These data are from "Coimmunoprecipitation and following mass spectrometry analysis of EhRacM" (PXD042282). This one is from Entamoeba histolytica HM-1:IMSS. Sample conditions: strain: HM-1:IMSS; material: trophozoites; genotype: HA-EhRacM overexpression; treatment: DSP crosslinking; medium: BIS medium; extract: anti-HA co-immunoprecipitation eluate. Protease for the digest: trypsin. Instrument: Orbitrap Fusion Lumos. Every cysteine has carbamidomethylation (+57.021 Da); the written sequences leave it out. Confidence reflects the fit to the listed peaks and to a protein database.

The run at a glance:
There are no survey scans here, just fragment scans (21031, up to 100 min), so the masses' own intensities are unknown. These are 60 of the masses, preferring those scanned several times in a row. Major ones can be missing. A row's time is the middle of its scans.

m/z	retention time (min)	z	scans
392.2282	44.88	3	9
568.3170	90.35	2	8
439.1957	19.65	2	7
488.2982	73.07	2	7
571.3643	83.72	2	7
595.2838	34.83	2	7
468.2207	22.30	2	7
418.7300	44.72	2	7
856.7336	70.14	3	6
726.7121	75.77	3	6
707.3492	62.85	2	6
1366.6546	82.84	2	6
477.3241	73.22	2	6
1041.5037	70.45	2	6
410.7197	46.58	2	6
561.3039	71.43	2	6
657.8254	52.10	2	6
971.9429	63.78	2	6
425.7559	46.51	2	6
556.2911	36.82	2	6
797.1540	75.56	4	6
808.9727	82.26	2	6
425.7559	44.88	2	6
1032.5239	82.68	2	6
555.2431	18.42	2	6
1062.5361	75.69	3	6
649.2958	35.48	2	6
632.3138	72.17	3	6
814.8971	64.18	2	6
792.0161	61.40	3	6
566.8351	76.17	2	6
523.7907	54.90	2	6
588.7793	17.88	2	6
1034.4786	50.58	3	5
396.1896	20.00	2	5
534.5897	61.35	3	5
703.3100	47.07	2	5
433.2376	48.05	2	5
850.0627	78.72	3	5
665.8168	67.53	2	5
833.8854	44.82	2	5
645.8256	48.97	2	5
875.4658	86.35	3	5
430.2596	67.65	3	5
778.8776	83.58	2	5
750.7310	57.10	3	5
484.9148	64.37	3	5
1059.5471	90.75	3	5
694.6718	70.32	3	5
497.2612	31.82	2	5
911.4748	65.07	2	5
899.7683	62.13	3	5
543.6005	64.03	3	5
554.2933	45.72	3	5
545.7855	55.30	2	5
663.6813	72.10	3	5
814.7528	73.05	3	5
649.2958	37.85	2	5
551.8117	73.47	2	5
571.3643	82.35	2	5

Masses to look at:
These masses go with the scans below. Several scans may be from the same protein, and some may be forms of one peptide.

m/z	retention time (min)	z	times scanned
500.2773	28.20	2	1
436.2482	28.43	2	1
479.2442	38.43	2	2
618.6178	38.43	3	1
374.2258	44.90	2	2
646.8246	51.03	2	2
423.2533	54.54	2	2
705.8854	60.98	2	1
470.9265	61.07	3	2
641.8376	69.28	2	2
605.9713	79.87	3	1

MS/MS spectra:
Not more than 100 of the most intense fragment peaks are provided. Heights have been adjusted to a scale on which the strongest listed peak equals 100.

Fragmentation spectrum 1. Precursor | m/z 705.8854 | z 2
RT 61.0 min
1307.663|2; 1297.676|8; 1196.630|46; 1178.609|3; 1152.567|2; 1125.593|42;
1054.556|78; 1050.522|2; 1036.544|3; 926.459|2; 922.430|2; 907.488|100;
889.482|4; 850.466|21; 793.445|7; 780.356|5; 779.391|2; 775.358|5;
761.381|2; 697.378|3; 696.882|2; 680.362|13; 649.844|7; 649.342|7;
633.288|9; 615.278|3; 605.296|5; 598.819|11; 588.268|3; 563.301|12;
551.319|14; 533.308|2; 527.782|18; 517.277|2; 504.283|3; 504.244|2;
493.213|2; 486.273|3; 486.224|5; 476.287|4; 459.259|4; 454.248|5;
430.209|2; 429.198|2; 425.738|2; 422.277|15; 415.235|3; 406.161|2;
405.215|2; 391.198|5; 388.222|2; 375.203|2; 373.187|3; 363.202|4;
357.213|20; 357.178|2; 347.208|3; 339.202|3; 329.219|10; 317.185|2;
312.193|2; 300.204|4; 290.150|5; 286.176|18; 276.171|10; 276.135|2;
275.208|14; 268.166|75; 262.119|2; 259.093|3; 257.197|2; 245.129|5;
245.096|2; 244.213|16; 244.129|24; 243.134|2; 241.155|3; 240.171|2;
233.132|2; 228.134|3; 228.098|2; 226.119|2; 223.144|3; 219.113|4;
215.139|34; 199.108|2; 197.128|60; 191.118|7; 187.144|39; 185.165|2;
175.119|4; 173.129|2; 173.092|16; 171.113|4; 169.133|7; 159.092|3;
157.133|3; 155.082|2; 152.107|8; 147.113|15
Peptide candidates:
#1 LTAAFGGLEEFKK (prob. 99%)
Protein: Superoxide dismutase [Fe] (SODB, P34107)
Labelled peaks:
mz,ion
147.113,y1
275.208,y2
422.277,y3
551.319,y4
680.362,y5
793.445,y6
850.466,y7
425.738,y7++
907.488,y8
454.248,y8++
1054.556,y9
527.782,y9++
1125.593,y10
563.301,y10++
1196.630,y11
598.819,y11++
1297.676,y12
649.342,y12++
215.139,b2
286.176,b3
357.213,b4
504.283,b5
257.197,y2-H2O
533.308,y4-H2O
388.222,y6-H2O++
889.482,y8-H2O
1036.544,y9-H2O
197.128,b2-H2O
268.166,b3-H2O
339.202,b4-H2O
486.273,b5-H2O
187.144,a2
329.219,a4
476.287,a5
696.882,prec-H2O++
697.378,prec-NH3++
155.082,int. TA-H2O
171.113,int. GL
173.092,int. TA
191.118,int. AF-CO
219.113,int. AF
226.119,int. TAA-H2O
228.134,int. GGL
243.134,int. LE
244.129,int. TAA
259.093,int. EE
262.119,int. FGG
276.135,int. AFG
276.171,int. FK
290.150,int. AAF
357.178,int. GGLE
375.203,int. FGGL
391.198,int. TAAF
405.215,int. EFK
406.161,int. EEF
429.198,int. GLEE
649.844,y12++ 13C

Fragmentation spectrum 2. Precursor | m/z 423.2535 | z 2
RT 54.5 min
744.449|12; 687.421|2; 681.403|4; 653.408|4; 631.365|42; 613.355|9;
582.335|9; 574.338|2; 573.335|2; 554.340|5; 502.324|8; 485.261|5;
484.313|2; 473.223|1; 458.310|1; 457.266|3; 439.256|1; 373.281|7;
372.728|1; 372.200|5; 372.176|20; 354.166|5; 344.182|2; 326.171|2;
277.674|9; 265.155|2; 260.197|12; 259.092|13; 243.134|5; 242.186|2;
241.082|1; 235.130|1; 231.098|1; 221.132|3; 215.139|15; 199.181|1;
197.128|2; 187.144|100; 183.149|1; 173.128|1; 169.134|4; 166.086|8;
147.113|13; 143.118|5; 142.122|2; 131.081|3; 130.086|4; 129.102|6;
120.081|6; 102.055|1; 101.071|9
Peptide candidates:
#1 TLEELIK (prob. 95%)
Protein: Superoxide dismutase [Fe] (SODB, P34107)
Labelled peaks:
mz,ion
147.113,y1
260.197,y2
373.281,y3
502.324,y4
631.365,y5
744.449,y6
372.728,y6++
215.139,b2
344.182,b3
473.223,b4
129.102,y1-H2O
130.086,y1-NH3
242.186,y2-H2O
484.313,y4-H2O
613.355,y5-H2O
197.128,b2-H2O
326.171,b3-H2O
187.144,a2
231.098,int. EE-CO
241.082,int. EE-H2O
243.134,int. LE
259.092,int. EE
354.166,int. LEE-H2O
372.176,int. LEE
485.261,int. LEEL
102.055,imm. E

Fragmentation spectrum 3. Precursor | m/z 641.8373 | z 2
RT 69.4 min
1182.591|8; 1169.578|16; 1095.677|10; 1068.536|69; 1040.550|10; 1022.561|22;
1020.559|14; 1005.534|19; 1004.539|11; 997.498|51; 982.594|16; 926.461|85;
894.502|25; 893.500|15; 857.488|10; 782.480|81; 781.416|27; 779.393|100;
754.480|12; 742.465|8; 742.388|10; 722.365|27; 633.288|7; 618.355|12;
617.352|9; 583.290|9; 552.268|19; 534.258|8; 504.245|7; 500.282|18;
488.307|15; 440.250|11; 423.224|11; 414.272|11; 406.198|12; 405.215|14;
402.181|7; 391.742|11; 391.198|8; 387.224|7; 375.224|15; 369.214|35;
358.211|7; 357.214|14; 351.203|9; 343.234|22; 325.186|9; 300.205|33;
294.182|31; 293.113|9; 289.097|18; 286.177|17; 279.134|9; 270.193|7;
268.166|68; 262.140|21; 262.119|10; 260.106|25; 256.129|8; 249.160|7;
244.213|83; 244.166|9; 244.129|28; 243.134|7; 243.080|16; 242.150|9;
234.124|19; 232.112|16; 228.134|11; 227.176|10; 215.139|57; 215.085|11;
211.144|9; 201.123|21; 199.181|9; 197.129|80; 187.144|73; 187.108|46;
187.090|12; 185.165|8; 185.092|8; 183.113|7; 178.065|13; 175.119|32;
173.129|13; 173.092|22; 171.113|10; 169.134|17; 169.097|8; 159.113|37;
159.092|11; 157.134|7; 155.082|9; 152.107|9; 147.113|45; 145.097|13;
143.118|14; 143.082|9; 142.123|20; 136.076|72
Relative to scan 1, this peptide measures about 128.10 Da lighter. Recurring here: that scan's b2, b3, b4 and y1. Moved by the same mass: that scan's y3 to 294.182 (y2 here), y4 to 423.224 (y3 here), y5 to 552.268 (y4 here), y8 to 779.393 (y7 here), y9 to 926.461 (y8 here).
Peptide candidates:
#1 LTAAFGGLEEFK (prob. 99%)
Protein: Superoxide dismutase [Fe] (SODB, P34107)
Labelled peaks:
mz,ion
147.113,y1
294.182,y2
423.224,y3
552.268,y4
779.393,y7
926.461,y8
997.498,y9
1068.536,y10
1169.578,y11
215.139,b2
286.177,b3
357.214,b4
405.215,y3-H2O
406.198,y3-NH3
534.258,y4-H2O
197.129,b2-H2O
268.166,b3-H2O
187.144,a2
228.134,int. GGL
244.129,int. TAA
262.119,int. FGG
391.198,int. TAAF

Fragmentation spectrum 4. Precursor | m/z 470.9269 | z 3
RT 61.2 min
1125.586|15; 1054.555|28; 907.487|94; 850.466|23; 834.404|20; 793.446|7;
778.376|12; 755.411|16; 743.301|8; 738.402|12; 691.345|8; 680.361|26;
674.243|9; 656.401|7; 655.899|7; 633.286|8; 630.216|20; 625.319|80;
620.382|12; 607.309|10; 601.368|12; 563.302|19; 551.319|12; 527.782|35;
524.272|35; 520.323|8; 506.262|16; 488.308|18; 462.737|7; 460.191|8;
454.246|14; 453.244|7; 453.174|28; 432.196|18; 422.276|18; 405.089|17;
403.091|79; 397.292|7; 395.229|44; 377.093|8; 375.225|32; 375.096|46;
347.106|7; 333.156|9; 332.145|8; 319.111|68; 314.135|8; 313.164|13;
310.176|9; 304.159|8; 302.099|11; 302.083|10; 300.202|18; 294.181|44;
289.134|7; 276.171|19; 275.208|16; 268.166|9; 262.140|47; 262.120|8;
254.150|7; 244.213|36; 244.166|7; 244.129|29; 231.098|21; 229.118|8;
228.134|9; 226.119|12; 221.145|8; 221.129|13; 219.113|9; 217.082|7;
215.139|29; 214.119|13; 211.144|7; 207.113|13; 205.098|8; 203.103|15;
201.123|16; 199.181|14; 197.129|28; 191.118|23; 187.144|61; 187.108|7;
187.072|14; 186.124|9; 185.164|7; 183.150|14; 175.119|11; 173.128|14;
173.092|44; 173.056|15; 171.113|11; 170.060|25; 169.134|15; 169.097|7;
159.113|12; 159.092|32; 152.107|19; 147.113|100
Same neutral mass as scan 1, at another charge and at about the same time. The peaks in common include that scan's y6, y7, y8, y8++, y9, y9++, y10 and y10++.
Peptide candidates:
#1 LTAAFGGLEEFKK (prob. 99%)
Protein: Superoxide dismutase [Fe] (SODB, P34107)
Labelled peaks:
mz,ion
147.113,y1
275.208,y2
422.276,y3
551.319,y4
680.361,y5
793.446,y6
850.466,y7
907.487,y8
454.246,y8++
1054.555,y9
527.782,y9++
1125.586,y10
563.302,y10++
215.139,b2
197.129,b2-H2O
268.166,b3-H2O
187.144,a2
226.119,int. TAA-H2O
228.134,int. GGL
244.129,int. TAA
262.120,int. FGG
333.156,int. AFGG

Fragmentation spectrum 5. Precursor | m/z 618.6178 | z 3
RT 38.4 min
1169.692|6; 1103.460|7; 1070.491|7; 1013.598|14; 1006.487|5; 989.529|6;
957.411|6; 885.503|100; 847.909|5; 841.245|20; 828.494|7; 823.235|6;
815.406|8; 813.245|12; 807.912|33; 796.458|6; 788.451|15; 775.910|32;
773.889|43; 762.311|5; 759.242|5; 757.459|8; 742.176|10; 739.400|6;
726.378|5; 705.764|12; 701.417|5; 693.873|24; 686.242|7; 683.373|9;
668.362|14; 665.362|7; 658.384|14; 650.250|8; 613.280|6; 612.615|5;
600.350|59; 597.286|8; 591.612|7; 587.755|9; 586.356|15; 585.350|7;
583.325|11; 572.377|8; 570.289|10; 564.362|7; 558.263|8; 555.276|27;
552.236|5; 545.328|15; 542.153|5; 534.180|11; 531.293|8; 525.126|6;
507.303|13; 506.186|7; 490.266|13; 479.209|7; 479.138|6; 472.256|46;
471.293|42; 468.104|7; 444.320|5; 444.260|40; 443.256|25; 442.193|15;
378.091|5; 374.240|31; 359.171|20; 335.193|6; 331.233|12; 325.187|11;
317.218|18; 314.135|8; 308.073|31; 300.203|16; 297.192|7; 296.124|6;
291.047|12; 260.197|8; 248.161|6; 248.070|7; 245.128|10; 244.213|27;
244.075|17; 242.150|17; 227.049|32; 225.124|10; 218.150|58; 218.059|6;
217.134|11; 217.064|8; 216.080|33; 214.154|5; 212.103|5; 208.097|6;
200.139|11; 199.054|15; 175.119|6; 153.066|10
Peptide candidates:
#1 CM[Oxidation]CGCGVKPSEQLIAK (prob. 99%)
Protein: Superoxide dismutase [Fe] (SODB, P34107)
Labelled peaks:
mz,ion
218.150,y2
331.233,y3
444.320,y4
572.377,y5
701.417,y6
788.451,y7
885.503,y8
443.256,y8++
1013.598,y9
507.303,y9++
1169.692,y11
585.350,y11++
665.362,y12++
693.873,y13++
773.889,y14++
308.073,b2
468.104,b3
525.126,b4
742.176,b6
841.245,b7
705.764,b12++
762.311,b13++
200.139,y2-H2O
244.075,b2-CH4SO
823.235,b7-H2O
597.286,prec-CH4SO+++
612.615,prec-H2O+++
296.124,int. PSE-H2O
314.135,int. PSE
378.091,int. CGC
442.193,int. PSEQ
555.276,int. PSEQL
668.362,int. PSEQLI
Likely also present: CSCAVIGNNIK, charge 2, m/z 618.30; its peaks: b2 248.070, y2 260.197, y3 374.240, b4 479.138, y6 658.384, y7 757.459, y8 828.494

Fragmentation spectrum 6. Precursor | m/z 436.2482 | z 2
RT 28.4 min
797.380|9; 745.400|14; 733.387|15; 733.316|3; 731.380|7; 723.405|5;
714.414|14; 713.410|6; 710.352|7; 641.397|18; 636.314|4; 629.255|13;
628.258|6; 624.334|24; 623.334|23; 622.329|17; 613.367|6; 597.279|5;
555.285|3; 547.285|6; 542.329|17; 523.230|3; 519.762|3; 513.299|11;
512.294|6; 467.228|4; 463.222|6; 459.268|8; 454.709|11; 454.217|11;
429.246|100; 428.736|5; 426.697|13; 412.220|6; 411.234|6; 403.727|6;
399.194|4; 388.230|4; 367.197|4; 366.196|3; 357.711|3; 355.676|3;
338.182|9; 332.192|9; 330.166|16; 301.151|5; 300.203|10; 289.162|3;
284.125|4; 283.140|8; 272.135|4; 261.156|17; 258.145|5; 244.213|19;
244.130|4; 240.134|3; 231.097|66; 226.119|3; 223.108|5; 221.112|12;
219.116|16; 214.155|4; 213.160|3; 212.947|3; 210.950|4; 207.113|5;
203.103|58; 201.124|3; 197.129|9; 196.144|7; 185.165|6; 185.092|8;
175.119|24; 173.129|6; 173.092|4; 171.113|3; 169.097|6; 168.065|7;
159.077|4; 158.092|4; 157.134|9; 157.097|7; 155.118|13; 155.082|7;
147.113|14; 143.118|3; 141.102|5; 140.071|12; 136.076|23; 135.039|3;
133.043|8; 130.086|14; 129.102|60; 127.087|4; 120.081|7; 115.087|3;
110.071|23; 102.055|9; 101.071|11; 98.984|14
Peptide candidates:
#1 TEVIPANK (prob. 99%)
Protein: 40S ribosomal protein S3 (EHI_146340, C4LT02)
Labelled peaks:
mz,ion
147.113,y1
261.156,y2
332.192,y3
429.246,y4
542.329,y5
641.397,y6
231.097,b2
330.166,b3
129.102,y1-H2O
130.086,y1-NH3
244.130,y2-NH3
411.234,y4-H2O
412.220,y4-NH3
203.103,a2
283.140,int. PAN
102.055,imm. E

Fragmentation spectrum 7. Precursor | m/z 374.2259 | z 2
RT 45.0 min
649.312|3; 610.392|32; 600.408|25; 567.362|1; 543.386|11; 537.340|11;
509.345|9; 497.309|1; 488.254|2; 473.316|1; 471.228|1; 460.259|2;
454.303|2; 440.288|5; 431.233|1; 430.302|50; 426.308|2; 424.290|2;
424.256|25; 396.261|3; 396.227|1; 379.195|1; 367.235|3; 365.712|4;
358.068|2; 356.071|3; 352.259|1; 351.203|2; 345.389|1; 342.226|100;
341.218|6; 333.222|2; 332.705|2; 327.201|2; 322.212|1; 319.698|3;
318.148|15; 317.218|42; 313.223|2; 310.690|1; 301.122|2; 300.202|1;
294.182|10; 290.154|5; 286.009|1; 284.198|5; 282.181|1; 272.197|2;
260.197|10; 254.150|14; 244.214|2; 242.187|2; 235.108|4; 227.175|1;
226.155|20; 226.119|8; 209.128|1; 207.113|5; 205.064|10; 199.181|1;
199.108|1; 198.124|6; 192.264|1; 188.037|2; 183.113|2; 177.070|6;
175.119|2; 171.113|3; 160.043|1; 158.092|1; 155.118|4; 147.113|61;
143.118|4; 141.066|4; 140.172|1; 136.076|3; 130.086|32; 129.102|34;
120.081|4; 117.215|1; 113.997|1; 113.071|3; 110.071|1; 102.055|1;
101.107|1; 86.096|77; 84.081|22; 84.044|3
Peptide candidates:
#1 M[Oxidation]GIIGIK (prob. 99%)
Protein: 40S ribosomal protein S3 (EHI_146340, C4LT02)
Labelled peaks:
mz,ion
147.113,y1
260.197,y2
317.218,y3
430.302,y4
543.386,y5
272.197,y5++
600.408,y6
205.064,b2
318.148,b3
431.233,b4
488.254,b5
129.102,y1-H2O
130.086,y1-NH3
242.187,y2-H2O
141.066,b2-CH4SO
254.150,b3-CH4SO
367.235,b4-CH4SO
424.256,b5-CH4SO
537.340,b6-CH4SO
177.070,a2
290.154,a3
460.259,a5
342.226,prec-CH4SO++
365.712,prec-NH3++
143.118,int. GI-CO
171.113,int. GI
199.181,int. II-CO
227.175,int. II
284.198,int. GII
341.218,int. GIIG
84.081,imm. K-NH3
86.096,imm. L/I
101.107,imm. K

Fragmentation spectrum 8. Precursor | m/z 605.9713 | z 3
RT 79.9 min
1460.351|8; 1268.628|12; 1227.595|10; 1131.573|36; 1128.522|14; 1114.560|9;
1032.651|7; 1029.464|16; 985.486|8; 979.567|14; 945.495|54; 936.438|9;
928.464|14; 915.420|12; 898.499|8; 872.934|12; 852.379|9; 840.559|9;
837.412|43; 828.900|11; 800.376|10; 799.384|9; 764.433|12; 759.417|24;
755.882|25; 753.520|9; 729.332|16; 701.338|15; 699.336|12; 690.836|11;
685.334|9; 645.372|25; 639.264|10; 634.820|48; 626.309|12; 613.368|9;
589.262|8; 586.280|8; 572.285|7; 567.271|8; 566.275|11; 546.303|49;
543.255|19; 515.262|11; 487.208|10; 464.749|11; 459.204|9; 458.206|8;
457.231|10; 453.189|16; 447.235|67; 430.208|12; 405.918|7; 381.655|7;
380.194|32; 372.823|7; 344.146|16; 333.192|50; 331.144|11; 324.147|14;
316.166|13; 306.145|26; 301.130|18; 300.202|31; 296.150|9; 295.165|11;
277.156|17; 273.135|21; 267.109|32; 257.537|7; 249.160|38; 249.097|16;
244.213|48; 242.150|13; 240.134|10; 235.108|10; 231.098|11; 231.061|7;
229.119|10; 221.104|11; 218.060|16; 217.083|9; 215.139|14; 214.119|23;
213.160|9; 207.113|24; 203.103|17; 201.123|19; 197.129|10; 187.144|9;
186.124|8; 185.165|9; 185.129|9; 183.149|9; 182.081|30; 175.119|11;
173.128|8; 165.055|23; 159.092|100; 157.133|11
Peptide candidates:
#1 AAYLEHWWNVVNWK (prob. 99%)
Protein: Superoxide dismutase [Fe] (SODB, P34107)
Labelled peaks:
mz,ion
333.192,y2
447.235,y3
546.303,y4
645.372,y5
759.417,y6
945.495,y7
1131.573,y8
1268.628,y9
634.820,y9++
699.336,y10++
755.882,y11++
837.412,y12++
872.934,y13++
306.145,b3
685.334,b6
316.166,y2-NH3
430.208,y3-NH3
928.464,y7-NH3
626.309,y9-NH3++
828.900,y12-NH3++
186.124,int. NV-CO
207.113,int. AY-CO
214.119,int. NV
235.108,int. AY
249.097,int. EH-H2O
249.160,int. YL-CO
267.109,int. EH
273.135,int. WN-CO
277.156,int. YL
296.150,int. HW-CO
301.130,int. WN
324.147,int. HW
380.194,int. LEH
453.189,int. EHW
487.208,int. WWN
543.255,int. YLEH
566.275,int. LEHW
586.280,int. WWNV
639.264,int. EHWW
159.092,imm. W

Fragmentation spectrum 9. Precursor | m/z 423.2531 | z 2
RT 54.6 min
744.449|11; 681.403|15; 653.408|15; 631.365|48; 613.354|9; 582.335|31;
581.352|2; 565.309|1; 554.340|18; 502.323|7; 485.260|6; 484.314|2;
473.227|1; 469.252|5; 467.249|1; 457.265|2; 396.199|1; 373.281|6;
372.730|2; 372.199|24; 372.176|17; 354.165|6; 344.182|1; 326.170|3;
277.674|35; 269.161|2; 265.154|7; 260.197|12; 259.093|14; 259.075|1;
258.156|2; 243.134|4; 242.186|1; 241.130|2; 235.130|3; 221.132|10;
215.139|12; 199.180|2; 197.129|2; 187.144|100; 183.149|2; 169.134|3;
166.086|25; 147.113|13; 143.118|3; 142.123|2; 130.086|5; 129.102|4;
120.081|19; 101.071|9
The same precursor as scan 2 and at about the same time. Shared peaks include that scan's b4, y1, y2, y3, y4, y5, y6 and y6++.
Peptide candidates:
#1 TLEELIK (prob. 95%)
Protein: Superoxide dismutase [Fe] (SODB, P34107)
Labelled peaks:
mz,ion
147.113,y1
260.197,y2
373.281,y3
502.323,y4
631.365,y5
744.449,y6
372.730,y6++
215.139,b2
344.182,b3
473.227,b4
129.102,y1-H2O
130.086,y1-NH3
242.186,y2-H2O
484.314,y4-H2O
613.354,y5-H2O
197.129,b2-H2O
326.170,b3-H2O
187.144,a2
243.134,int. LE
259.093,int. EE
354.165,int. LEE-H2O
372.176,int. LEE
485.260,int. LEEL

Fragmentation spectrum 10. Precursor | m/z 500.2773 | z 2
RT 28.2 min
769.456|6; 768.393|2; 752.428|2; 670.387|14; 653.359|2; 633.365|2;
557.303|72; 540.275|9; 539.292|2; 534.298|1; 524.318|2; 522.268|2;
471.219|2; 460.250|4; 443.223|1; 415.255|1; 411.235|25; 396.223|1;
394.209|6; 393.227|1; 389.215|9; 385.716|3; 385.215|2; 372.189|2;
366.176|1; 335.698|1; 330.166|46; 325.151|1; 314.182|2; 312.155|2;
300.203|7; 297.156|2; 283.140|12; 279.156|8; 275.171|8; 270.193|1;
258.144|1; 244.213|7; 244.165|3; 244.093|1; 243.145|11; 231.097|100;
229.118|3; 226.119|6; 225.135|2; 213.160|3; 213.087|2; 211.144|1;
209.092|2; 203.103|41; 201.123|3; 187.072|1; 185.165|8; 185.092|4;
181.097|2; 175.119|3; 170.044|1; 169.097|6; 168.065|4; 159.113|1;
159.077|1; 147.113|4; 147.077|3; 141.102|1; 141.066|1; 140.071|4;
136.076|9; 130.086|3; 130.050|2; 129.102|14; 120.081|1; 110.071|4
Against scan 6, this peptide measures about 128.06 Da heavier. Shared peaks include that scan's b2 and b3. Shifted by that mass: scan 6's y1 to 275.171 (y2 here), y2 to 389.215 (y3 here), y3 to 460.250 (y4 here), y4 to 557.303 (y5 here), y5 to 670.387 (y6 here).
Peptide candidates:
#1 TEVIPANKQ (prob. 99%)
Protein: 40S ribosomal protein S3 (EHI_146340, C4LT02)
Labelled peaks:
mz,ion
147.077,y1
275.171,y2
389.215,y3
460.250,y4
557.303,y5
279.156,y5++
670.387,y6
335.698,y6++
769.456,y7
231.097,b2
330.166,b3
130.050,y1-NH3
258.144,y2-NH3
372.189,y3-NH3
443.223,y4-NH3
540.275,y5-NH3
653.359,y6-NH3
752.428,y7-NH3
213.087,b2-H2O
312.155,b3-H2O
203.103,a2
141.102,int. PA-CO
169.097,int. PA
185.165,int. VI-CO
201.123,int. EV-CO
211.144,int. IP
213.160,int. VI
229.118,int. EV
243.145,int. NK
283.140,int. PAN
314.182,int. ANK
396.223,int. IPAN
411.235,int. PANK

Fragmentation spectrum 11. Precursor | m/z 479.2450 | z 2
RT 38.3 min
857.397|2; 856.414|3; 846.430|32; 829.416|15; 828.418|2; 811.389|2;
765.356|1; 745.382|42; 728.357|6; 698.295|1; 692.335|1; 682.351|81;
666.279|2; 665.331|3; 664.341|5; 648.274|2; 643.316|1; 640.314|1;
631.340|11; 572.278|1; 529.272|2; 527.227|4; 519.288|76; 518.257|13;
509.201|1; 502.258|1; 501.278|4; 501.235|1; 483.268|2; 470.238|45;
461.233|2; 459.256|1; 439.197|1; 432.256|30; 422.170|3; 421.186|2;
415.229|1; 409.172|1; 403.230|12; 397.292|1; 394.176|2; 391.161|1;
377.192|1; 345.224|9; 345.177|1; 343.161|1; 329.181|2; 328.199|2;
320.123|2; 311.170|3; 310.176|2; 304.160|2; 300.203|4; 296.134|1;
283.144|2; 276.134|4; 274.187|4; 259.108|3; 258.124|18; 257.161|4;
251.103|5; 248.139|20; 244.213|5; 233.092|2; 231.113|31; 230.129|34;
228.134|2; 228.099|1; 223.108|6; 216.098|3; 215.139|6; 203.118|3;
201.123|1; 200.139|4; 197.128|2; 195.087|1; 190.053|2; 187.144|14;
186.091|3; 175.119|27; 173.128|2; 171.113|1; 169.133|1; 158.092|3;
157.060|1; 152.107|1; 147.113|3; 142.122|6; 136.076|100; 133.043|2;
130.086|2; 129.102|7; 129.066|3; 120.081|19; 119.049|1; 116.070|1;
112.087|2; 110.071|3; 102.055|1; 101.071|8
Peptide candidates:
#1 QFYSSAVR (prob. 99%)
Protein: 40S ribosomal protein S3 (EHI_146340, C4LT02)
Labelled peaks:
mz,ion
175.119,y1
274.187,y2
345.224,y3
432.256,y4
519.288,y5
682.351,y6
829.416,y7
276.134,b2
439.197,b3
158.092,y1-NH3
257.161,y2-NH3
328.199,y3-NH3
415.229,y4-NH3
501.278,y5-H2O
502.258,y5-NH3
664.341,y6-H2O
665.331,y6-NH3
258.124,b2-H2O
259.108,b2-NH3
421.186,b3-H2O
422.170,b3-NH3
509.201,b4-NH3
765.356,b7-H2O
101.071,a1
248.139,a2
470.238,prec-H2O++
171.113,int. AV
223.108,int. YS-CO
233.092,int. YS-H2O
251.103,int. YS
345.177,int. SSAV
409.172,int. YSSA
112.087,imm. R-NH3
120.081,imm. F
136.076,imm. Y

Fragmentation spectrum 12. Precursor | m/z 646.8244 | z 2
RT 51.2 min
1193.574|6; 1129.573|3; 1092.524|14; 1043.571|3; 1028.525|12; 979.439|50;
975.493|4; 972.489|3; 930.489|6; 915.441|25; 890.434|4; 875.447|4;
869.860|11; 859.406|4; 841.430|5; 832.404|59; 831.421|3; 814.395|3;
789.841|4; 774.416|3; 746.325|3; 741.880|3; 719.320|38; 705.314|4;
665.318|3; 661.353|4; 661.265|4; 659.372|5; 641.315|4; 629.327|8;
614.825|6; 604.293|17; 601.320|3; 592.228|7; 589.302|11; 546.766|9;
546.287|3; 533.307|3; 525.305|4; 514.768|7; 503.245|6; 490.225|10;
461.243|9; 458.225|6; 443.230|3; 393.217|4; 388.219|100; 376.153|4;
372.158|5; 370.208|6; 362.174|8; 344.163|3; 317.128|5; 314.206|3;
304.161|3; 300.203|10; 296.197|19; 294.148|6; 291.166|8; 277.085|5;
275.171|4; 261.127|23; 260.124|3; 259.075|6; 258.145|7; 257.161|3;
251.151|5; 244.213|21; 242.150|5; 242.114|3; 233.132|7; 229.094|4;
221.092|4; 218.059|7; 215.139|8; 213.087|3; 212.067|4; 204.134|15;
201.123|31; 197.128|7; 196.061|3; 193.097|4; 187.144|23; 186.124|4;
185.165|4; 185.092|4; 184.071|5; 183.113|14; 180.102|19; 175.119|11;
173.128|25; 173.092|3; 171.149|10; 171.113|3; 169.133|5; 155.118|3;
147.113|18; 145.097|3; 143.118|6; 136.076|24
Peptide candidates:
#1 VTIM[Oxidation]LDTDPSGK (prob. 99%)
Protein: 40S ribosomal protein S3 (EHI_146340, C4LT02)
Labelled peaks:
mz,ion
147.113,y1
204.134,y2
291.166,y3
388.219,y4
503.245,y5
604.293,y6
719.320,y7
832.404,y8
979.439,y9
490.225,y9++
1092.524,y10
546.766,y10++
1193.574,y11
201.123,b2
314.206,b3
461.243,b4
186.124,y2-H2O
370.208,y4-H2O
814.395,y8-H2O
915.441,y9-CH4SO
458.225,y9-CH4SO++
1028.525,y10-CH4SO
514.768,y10-CH4SO++
1129.573,y11-CH4SO
183.113,b2-H2O
296.197,b3-H2O
443.230,b4-H2O
841.430,b8-CH4SO
173.128,a2
614.825,prec-CH4SO++
185.092,int. PS
187.144,int. TI-CO
197.128,int. TI-H2O
213.087,int. DP
215.139,int. TI
233.132,int. IM[Oxidation]-CO
242.114,int. PSG
261.127,int. IM[Oxidation]
344.163,int. TIM[Oxidation]-H2O
362.174,int. TIM[Oxidation]
376.153,int. M[Oxidation]LD

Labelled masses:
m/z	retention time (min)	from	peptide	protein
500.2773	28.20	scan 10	TEVIPANKQ	40S ribosomal protein S3 (C4LT02)
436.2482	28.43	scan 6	TEVIPANK	40S ribosomal protein S3 (C4LT02)
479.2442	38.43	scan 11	QFYSSAVR	40S ribosomal protein S3 (C4LT02)
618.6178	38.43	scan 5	CM[Oxidation]CGCGVKPSEQLIAK	SODB
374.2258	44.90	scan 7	M[Oxidation]GIIGIK	40S ribosomal protein S3 (C4LT02)
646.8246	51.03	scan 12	VTIM[Oxidation]LDTDPSGK	40S ribosomal protein S3 (C4LT02)
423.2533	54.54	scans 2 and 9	TLEELIK	SODB
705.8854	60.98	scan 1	LTAAFGGLEEFKK	SODB
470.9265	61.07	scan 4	LTAAFGGLEEFKK	SODB
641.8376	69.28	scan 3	LTAAFGGLEEFK	SODB
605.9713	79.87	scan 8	AAYLEHWWNVVNWK	SODB

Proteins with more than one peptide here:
- Scans 1, 2, 3, 4, 5, 8 and 9: 5 peptides of Superoxide dismutase [Fe] (SODB, P34107). These scans cover residues 52-58, 81-109 and 171-184 of its 190 residues.
- Scans 6, 7, 10, 11 and 12: 5 peptides of 40S ribosomal protein S3 (EHI_146340, C4LT02). These scans cover residues 180-187, 193-211 and 236-244 of its 244 residues.